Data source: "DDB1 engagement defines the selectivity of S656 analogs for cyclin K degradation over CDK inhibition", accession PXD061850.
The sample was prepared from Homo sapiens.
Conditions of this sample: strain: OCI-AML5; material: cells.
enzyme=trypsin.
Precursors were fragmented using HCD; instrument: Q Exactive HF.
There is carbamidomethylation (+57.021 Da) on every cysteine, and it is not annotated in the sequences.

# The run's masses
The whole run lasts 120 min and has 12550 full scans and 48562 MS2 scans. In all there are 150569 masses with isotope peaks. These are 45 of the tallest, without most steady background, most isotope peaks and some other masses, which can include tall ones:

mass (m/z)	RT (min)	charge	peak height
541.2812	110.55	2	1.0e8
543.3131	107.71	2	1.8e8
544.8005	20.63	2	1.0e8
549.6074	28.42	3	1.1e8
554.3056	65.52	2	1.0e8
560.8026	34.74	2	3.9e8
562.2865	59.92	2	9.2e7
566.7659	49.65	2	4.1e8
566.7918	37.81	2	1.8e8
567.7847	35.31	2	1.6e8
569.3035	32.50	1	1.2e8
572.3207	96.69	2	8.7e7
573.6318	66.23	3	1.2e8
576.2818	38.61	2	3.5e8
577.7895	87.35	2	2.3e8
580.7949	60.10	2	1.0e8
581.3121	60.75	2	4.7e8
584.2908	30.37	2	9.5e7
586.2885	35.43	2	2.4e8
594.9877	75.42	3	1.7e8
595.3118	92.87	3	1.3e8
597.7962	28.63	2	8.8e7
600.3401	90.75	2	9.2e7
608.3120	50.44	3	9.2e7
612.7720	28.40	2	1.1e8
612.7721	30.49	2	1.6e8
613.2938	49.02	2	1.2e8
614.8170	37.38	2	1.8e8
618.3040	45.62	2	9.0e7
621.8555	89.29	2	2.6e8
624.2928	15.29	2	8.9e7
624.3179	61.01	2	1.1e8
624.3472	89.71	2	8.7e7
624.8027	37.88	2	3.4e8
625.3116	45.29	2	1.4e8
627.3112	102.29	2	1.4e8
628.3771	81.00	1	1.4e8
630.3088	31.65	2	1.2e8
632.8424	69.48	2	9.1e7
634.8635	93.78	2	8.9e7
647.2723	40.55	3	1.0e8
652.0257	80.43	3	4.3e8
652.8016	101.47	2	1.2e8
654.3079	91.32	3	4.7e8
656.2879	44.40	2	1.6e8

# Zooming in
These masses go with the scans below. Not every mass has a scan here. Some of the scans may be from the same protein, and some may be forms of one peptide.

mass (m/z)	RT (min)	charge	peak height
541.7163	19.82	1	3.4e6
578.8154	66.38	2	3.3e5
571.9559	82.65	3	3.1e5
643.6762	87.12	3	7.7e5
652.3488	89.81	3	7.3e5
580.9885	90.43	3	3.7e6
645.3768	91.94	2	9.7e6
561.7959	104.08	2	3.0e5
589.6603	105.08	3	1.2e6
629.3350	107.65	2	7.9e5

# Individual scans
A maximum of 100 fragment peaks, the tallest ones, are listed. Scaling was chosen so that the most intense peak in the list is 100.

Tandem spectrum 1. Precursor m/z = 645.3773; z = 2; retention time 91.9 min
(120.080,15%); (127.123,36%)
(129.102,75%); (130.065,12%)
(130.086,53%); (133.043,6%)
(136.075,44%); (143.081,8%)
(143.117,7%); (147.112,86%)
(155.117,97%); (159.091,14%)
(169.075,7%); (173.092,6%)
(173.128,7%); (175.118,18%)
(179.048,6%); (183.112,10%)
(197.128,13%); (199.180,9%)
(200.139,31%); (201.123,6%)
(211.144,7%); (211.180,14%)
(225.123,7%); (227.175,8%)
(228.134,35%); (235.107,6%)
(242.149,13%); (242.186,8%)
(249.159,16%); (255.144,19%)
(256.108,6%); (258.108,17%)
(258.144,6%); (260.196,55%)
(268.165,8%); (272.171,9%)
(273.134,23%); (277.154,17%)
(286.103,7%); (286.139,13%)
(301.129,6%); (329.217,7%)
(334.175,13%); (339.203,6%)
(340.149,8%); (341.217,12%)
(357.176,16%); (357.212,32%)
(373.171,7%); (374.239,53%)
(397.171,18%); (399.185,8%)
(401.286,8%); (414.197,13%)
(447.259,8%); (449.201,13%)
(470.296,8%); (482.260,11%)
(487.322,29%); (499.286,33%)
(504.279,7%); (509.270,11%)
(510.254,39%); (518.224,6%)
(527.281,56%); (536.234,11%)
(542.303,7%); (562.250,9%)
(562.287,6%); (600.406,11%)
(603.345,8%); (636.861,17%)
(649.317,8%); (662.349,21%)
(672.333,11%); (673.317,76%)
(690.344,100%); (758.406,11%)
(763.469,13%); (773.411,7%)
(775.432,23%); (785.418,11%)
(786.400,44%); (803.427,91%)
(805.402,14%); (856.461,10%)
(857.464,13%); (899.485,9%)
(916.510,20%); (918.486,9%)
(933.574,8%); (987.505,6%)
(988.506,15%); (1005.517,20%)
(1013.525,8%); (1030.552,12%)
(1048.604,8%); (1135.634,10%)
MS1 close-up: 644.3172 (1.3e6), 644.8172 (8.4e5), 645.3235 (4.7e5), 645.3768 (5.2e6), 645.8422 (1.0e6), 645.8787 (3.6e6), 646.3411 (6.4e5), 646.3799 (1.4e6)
Assignments:
ion	m/z
a1	127.12
y1-H2O	129.10
y1-NH3	130.09
imm Y	136.08
y1	147.11
b1	155.12
int II-CO	199.18
int IN-CO	200.14
b2-NH3	225.12
int II	227.18
int IN	228.13
b2	242.15
y2-H2O	242.19
int IY-CO	249.16
y2	260.20
int IY	277.15
int DGI	286.14
int GIY	334.18
b3-NH3	340.15
int IIN	341.22
b3	357.18
y3-NH3	357.21
int SDGI	373.17
y3	374.24
b4-NH3	397.17
b4	414.20
int GIYI	447.26
int DGIY	449.20
y4-NH3	470.30
y4	487.32
a5	499.29
int YIIN	504.28
b5-H2O	509.27
b5-NH3	510.25
b5	527.28
y5	600.41
precursor-NH3²⁺	636.86
a6	662.35
b6-H2O	672.33
b6-NH3	673.32
b6	690.34
y6	763.47
a7	775.43
b7-H2O	785.42
b7-NH3	786.40
b7	803.43
b8-NH3	899.49
b8	916.51
y8	933.57
b9-NH3	1013.53
b9	1030.55
y9	1048.60
y10	1135.63
Peptide matches: {"[Delta:H(2)C(2)]-KSDGIYIINLK": "fairly high, 90%"}

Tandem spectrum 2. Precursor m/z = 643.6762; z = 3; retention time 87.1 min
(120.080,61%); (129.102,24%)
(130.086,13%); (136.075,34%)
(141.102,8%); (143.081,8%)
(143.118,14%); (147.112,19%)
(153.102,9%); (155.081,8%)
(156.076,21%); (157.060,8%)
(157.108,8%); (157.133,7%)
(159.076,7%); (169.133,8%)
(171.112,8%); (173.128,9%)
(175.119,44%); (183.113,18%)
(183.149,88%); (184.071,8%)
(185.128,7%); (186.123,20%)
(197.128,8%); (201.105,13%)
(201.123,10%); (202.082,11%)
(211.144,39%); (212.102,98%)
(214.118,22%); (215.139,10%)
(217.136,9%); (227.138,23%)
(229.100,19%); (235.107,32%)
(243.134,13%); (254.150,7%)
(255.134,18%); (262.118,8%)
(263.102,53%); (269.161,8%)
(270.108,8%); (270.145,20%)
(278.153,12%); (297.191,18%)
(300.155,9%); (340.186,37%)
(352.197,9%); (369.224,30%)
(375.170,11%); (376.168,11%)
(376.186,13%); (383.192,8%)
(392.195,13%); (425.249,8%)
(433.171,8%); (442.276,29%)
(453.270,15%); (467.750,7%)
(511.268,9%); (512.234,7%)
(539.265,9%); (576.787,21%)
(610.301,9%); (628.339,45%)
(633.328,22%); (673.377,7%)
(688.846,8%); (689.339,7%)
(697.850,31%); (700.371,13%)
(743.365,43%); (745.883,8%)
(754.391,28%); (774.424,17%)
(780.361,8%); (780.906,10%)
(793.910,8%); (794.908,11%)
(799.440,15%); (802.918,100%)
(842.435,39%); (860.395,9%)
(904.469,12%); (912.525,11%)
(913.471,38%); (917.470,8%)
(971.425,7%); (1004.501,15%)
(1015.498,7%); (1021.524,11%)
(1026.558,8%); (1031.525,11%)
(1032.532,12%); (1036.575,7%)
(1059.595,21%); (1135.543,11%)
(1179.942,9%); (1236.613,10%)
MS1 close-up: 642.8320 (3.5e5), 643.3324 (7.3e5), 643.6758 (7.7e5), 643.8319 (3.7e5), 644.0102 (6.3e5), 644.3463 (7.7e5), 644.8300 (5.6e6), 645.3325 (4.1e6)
Assignments:
ion	m/z
y1-H2O	157.11
y1	175.12
int SGG-H2O	184.07
int SGG	202.08
b3	212.10
int PLE	340.19
y3-NH3	352.20
y3	369.22
int LPLE	453.27
y9²⁺	467.75
y10²⁺	511.27
y11²⁺	576.79
y12²⁺	633.33
y13-H2O²⁺	688.85
y13-NH3²⁺	689.34
y13²⁺	697.85
y14-NH3²⁺	745.88
y14²⁺	754.39
b16²⁺	780.91
y15-H2O²⁺	793.91
y15²⁺	802.92
y9-NH3	917.47
y10-NH3	1004.50
y10	1021.52
y11-NH3	1135.54
Peptide matches: {"GGPLPLEIMSGGGTHRPPR": "high, 99%"}

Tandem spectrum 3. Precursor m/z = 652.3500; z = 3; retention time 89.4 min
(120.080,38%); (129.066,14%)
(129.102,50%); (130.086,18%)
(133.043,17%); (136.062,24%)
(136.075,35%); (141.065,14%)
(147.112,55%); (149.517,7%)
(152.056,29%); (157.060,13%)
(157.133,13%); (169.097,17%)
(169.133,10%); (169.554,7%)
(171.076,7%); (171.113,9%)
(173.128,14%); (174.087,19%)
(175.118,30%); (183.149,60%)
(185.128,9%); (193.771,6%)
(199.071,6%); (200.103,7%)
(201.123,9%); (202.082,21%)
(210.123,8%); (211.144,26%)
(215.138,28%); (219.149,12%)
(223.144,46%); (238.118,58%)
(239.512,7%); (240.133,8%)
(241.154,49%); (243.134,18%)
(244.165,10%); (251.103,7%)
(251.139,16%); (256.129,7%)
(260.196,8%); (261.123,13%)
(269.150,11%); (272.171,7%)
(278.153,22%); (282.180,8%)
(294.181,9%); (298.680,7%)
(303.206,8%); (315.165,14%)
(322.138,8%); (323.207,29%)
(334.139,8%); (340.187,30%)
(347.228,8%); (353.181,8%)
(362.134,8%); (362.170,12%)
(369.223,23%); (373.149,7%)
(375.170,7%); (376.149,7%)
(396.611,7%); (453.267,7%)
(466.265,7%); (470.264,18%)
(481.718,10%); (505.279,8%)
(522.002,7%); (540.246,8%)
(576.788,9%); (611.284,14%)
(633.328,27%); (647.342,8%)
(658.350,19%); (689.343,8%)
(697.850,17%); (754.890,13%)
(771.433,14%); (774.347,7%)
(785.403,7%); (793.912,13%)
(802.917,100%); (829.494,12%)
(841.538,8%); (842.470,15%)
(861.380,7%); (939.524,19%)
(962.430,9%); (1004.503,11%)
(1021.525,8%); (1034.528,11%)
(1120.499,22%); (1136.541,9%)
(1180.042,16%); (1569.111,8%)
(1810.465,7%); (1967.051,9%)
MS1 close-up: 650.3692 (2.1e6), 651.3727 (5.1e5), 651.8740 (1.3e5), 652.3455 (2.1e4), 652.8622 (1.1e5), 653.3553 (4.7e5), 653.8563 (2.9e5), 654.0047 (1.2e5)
Compared with scan 2, this peptide measures about 26.02 Da heavier. Shared peaks include scan 2's y1, y3, y11²⁺, y12²⁺, y13²⁺ and y15²⁺. Shifted by that mass, divided by the ion's charge: scan 2's b3 to 238.12, b16²⁺ to 793.91.
Assignments:
ion	m/z
b2	141.07
y1	175.12
int SGG	202.08
a3	210.12
b3	238.12
y2	272.17
int PLE	340.19
y3	369.22
int LPLE	453.27
y11²⁺	576.79
y12²⁺	633.33
y13-NH3²⁺	689.34
y13²⁺	697.85
b16²⁺	793.91
y15²⁺	802.92
y10-NH3	1004.50
Peptide matches: {"[Delta:H(2)C(2)]-GGPLPLEIMSGGGTHRPPR": "fairly high, 90%"}

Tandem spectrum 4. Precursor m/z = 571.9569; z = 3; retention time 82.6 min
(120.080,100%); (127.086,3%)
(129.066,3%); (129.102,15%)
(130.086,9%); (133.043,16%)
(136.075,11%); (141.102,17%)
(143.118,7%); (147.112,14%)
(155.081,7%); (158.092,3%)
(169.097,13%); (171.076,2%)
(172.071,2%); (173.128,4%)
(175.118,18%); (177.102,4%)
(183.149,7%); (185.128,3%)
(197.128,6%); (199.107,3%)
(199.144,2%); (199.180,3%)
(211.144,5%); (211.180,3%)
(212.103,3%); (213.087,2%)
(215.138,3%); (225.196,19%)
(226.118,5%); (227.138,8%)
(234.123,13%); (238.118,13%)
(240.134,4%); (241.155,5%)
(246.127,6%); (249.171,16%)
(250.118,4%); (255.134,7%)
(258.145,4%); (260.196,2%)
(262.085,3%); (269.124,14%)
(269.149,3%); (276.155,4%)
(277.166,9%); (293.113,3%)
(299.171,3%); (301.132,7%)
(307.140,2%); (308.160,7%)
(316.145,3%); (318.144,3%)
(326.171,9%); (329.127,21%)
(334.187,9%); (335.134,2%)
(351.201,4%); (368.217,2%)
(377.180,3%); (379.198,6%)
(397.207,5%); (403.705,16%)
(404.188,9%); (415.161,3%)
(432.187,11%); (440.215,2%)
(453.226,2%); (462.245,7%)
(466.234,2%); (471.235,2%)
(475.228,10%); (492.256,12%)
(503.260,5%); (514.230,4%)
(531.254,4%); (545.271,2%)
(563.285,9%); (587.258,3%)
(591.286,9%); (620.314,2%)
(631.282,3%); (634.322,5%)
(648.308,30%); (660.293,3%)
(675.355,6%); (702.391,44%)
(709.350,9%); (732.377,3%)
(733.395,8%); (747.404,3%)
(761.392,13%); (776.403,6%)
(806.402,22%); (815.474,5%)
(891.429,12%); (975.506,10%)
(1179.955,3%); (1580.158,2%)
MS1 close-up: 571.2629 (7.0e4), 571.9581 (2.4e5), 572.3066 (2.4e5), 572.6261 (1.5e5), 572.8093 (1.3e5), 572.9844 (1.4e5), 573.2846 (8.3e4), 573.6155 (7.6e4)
Assignments:
ion	m/z
imm F	120.08
y1-H2O	129.10
y1-NH3	130.09
imm Y	136.08
y1	147.11
a2	249.17
y2-H2O	258.15
int PGN	269.12
y2	276.16
b2	277.17
b6-NH3²⁺	316.15
b3	334.19
int GNY	335.13
int NYV	377.18
y7²⁺	403.71
int PGNY	432.19
b4	462.25
b9²⁺	503.26
int PGNYV	531.25
b5	591.29
a6	620.31
b6-NH3	631.28
y5-H2O	634.32
b6	648.31
int PGNYVE	660.29
y6	709.35
a7	733.40
b7	761.39
y7	806.40
b8-NH3	891.43
Peptide matches: {"[Delta:H(2)C(2)]-LHGQEGLFPGNYVEK": "fairly high, 90%"}

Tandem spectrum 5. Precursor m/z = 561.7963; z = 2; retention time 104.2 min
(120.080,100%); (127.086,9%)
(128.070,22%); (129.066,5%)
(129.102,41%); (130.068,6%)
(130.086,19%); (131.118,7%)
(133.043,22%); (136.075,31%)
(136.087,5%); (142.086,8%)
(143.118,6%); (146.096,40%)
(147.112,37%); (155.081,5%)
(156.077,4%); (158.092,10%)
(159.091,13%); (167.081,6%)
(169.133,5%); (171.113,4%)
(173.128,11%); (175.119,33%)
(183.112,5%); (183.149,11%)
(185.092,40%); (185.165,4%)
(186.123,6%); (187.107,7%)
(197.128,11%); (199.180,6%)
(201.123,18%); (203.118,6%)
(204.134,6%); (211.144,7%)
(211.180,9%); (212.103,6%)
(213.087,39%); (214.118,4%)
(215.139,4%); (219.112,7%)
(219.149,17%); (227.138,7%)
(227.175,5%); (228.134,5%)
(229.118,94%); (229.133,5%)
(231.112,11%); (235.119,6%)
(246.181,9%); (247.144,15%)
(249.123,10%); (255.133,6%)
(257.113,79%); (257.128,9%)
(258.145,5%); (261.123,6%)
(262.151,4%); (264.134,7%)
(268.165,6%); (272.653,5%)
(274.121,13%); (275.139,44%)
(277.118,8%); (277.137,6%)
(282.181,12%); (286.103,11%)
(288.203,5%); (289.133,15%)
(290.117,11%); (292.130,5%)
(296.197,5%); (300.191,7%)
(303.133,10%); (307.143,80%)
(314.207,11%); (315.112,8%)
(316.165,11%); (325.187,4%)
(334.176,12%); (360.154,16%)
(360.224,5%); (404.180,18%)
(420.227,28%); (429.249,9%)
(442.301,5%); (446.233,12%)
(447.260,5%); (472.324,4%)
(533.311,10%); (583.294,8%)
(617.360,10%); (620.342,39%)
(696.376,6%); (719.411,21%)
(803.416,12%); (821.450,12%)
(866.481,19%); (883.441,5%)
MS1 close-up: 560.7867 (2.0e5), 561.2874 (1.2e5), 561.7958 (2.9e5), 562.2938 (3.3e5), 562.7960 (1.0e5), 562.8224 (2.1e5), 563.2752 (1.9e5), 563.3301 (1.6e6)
Assignments:
ion	m/z
imm F	120.08
b1	128.07
y1-H2O	129.10
y1-NH3	130.09
imm C(cam)	133.04
y1	147.11
a2	229.12
b2	257.11
int VSL-H2O	282.18
y2-H2O	289.13
y2-NH3	290.12
int SLL-H2O	296.20
int VSL	300.19
y2	307.14
int SLL	314.21
int FVS-H2O	316.17
int FVS	334.18
b3	404.18
y3	420.23
int FVSL	447.26
y4	533.31
y5	620.34
y6	719.41
y7	866.48
Peptide matches: {"[Delta:H(2)C(2)]-TEFVSLLCK": "fairly high, 85%"}

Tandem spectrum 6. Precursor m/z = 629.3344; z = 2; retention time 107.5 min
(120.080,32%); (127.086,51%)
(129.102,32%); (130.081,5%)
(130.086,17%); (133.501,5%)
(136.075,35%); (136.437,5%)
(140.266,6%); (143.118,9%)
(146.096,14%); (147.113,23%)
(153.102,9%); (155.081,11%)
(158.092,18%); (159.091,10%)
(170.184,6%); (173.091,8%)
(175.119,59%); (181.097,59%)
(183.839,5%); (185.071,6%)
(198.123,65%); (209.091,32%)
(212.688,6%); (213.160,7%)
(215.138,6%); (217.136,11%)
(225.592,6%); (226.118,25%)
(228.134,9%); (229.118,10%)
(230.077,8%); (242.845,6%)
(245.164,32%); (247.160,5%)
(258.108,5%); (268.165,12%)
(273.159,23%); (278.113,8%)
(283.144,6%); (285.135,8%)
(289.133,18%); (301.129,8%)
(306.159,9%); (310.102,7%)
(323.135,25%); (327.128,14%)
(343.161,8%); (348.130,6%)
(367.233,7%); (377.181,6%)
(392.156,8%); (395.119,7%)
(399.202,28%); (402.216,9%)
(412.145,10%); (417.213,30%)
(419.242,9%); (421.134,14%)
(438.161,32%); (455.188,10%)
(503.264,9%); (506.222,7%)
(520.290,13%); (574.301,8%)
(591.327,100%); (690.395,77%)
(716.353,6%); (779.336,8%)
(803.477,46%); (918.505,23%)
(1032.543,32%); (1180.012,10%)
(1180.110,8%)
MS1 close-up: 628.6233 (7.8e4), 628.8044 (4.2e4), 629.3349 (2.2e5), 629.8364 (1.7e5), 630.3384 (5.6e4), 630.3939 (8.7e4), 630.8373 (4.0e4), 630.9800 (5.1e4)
Assignments:
ion	m/z
a1	127.09
b1	155.08
y1-NH3	158.09
int AT	173.09
y1	175.12
a2	198.12
b2-NH3	209.09
int LV	213.16
int TL	215.14
b2	226.12
int DL	229.12
int ND	230.08
y2-NH3	289.13
y2	306.16
b3-NH3	323.14
int NDL	343.16
y3-NH3	402.22
int ATLM	417.21
y3	419.24
b4-NH3	438.16
b4	455.19
y4-NH3	503.26
y4	520.29
y5-NH3	574.30
y5	591.33
y6	690.40
y7	803.48
y8	918.51
y9	1032.54
Peptide matches: {"[Delta:H(2)C(2)]-QANDLVATLMR": "fairly high, 90%"}

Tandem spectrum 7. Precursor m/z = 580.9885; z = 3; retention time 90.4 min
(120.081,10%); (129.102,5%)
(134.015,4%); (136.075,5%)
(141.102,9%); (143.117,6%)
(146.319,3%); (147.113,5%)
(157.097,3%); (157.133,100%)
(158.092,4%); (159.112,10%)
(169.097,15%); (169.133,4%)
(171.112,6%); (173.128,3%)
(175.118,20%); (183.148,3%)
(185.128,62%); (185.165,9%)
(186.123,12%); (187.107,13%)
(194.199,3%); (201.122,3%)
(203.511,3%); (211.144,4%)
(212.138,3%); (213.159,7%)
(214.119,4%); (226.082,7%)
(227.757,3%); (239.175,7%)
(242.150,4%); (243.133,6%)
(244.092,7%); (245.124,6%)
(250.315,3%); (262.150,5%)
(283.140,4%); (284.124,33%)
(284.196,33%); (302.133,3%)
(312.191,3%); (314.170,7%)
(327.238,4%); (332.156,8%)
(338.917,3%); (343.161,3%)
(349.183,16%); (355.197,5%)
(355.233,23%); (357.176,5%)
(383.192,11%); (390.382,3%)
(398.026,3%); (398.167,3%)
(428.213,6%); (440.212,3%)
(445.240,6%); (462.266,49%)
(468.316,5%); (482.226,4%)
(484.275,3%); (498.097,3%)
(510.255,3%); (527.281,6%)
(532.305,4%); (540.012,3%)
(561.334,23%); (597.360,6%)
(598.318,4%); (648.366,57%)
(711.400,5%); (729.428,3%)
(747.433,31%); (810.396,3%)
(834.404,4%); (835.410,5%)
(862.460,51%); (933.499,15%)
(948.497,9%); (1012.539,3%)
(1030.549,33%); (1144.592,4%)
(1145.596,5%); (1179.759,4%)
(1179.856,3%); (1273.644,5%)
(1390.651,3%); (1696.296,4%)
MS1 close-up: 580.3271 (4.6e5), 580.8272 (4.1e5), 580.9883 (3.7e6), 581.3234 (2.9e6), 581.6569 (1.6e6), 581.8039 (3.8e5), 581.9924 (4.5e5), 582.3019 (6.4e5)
Assignments:
ion	m/z
int PA-CO	141.10
int VA-CO	143.12
a2	157.13
y1-NH3	158.09
int VS-CO	159.11
int PA	169.10
int VA	171.11
int IS-CO	173.13
y1	175.12
b2	185.13
int IV-CO	185.17
int VS	187.11
int IS	201.12
int IV	213.16
int EN-H2O	226.08
int IE	243.13
int EN	244.09
y2-NH3	245.12
y2	262.15
int NPA	283.14
int PAD	284.12
b3	284.20
int DVS	302.13
int AIE	314.17
a4	327.24
y3-NH3	332.16
y3	349.18
b4	355.23
int IEN	357.18
int PADV	383.19
int NPAD	398.17
int AIEN	428.21
y4-NH3	445.24
y4	462.27
b5	468.32
y5	561.33
b6	597.36
y6	648.37
b7	711.40
y7-H2O	729.43
y7	747.43
y8	862.46
y9	933.50
y10-H2O	1012.54
y10	1030.55
y11	1144.59
y11 13C	1145.60
y12	1273.64
Peptide matches: {"AIVAIENPADVSVISSR": "high, 99%"}

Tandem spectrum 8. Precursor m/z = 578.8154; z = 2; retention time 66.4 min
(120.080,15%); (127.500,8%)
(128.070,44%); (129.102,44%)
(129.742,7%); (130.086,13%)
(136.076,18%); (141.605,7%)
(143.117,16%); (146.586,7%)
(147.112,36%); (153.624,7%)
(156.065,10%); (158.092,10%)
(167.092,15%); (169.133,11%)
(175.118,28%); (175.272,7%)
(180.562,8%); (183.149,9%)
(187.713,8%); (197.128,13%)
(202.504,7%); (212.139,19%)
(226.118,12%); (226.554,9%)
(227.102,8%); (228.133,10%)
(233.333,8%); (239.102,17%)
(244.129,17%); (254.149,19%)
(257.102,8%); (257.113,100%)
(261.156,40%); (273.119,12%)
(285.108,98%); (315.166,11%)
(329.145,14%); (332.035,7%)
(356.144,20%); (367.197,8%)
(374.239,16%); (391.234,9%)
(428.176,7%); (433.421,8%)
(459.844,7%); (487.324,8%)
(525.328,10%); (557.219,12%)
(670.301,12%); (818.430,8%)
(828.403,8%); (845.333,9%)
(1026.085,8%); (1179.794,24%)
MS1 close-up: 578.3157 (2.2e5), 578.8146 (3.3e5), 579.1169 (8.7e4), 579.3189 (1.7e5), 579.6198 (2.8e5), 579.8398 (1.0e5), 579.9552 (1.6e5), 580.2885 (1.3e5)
Assignments:
ion	m/z
a1	128.07
y1-H2O	129.10
y1-NH3	130.09
y1	147.11
b1	156.07
int NI	228.13
y2-NH3	244.13
a2	257.11
y2	261.16
int ASN	273.12
b2	285.11
int SNI	315.17
b3	356.14
y3	374.24
y4	487.32
b5	557.22
b6	670.30
Peptide matches: {"[Delta:H(2)C(2)]-EEASNILLNK": "fairly high, 90%"}

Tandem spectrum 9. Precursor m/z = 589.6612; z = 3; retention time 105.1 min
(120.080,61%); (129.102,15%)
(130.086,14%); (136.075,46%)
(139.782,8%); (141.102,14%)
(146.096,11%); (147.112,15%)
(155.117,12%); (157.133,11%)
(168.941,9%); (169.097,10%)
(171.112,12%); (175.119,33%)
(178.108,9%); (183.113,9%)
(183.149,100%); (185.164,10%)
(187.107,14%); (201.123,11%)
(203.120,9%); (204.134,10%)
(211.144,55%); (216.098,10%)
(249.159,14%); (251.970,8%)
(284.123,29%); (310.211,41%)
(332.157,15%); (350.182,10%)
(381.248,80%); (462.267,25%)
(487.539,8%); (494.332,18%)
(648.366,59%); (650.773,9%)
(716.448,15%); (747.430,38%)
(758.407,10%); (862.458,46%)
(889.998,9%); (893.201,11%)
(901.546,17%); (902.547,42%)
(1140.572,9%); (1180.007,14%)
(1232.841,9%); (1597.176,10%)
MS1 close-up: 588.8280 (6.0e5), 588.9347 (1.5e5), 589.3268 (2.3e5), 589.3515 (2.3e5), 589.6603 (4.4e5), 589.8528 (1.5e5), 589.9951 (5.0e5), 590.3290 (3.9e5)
Relative to scan 7, this peptide measures about 26.02 Da heavier. Shared peaks include that scan's y1, y4, y6, y7 and y8. Moved by the same mass: that scan's b2 to 211.14, b3 to 310.21, b4 to 381.25, b5 to 494.33.
Assignments:
ion	m/z
int PA-CO	141.10
int PA	169.10
int VA	171.11
y1	175.12
int IS-H2O	183.11
a2	183.15
int VS	187.11
int IS	201.12
b2	211.14
int PAD	284.12
b3	310.21
y3-NH3	332.16
b4	381.25
y4	462.27
b5	494.33
y6	648.37
y7	747.43
y8	862.46
Peptide matches: {"[Delta:H(2)C(2)]-AIVAIENPADVSVISSR": "fairly high, 90%"}

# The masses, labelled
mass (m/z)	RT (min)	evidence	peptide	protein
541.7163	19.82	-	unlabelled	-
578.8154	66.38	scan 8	[Delta:H(2)C(2)]-EEASNILLNK	MYO1F
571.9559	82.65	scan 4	[Delta:H(2)C(2)]-LHGQEGLFPGNYVEK	MYO1F
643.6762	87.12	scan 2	GGPLPLEIMSGGGTHRPPR	MYO1F
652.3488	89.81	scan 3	[Delta:H(2)C(2)]-GGPLPLEIMSGGGTHRPPR	MYO1F
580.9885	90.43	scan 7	AIVAIENPADVSVISSR	RPSA (or a close relative)
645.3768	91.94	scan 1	[Delta:H(2)C(2)]-KSDGIYIINLK	RPSA (or a close relative)
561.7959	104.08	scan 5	[Delta:H(2)C(2)]-TEFVSLLCK	MYO1F
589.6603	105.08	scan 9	[Delta:H(2)C(2)]-AIVAIENPADVSVISSR	RPSA (or a close relative)
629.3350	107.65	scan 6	[Delta:H(2)C(2)]-QANDLVATLMR	MYO1F

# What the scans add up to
- Scans 1, 7 and 9: 2 peptides of Small ribosomal subunit protein uS2 (RPSA, P08865). These scans cover residues 42-52 and 64-80 of its 295 residues. Each could also come from a close relative.
- Scans 2, 3, 4, 5, 6 and 8: 5 peptides of Unconventional myosin-If (MYO1F, O00160). These scans cover residues 566-576, 718-727, 849-857, 964-982 and 1083-1097 of its 1098 residues.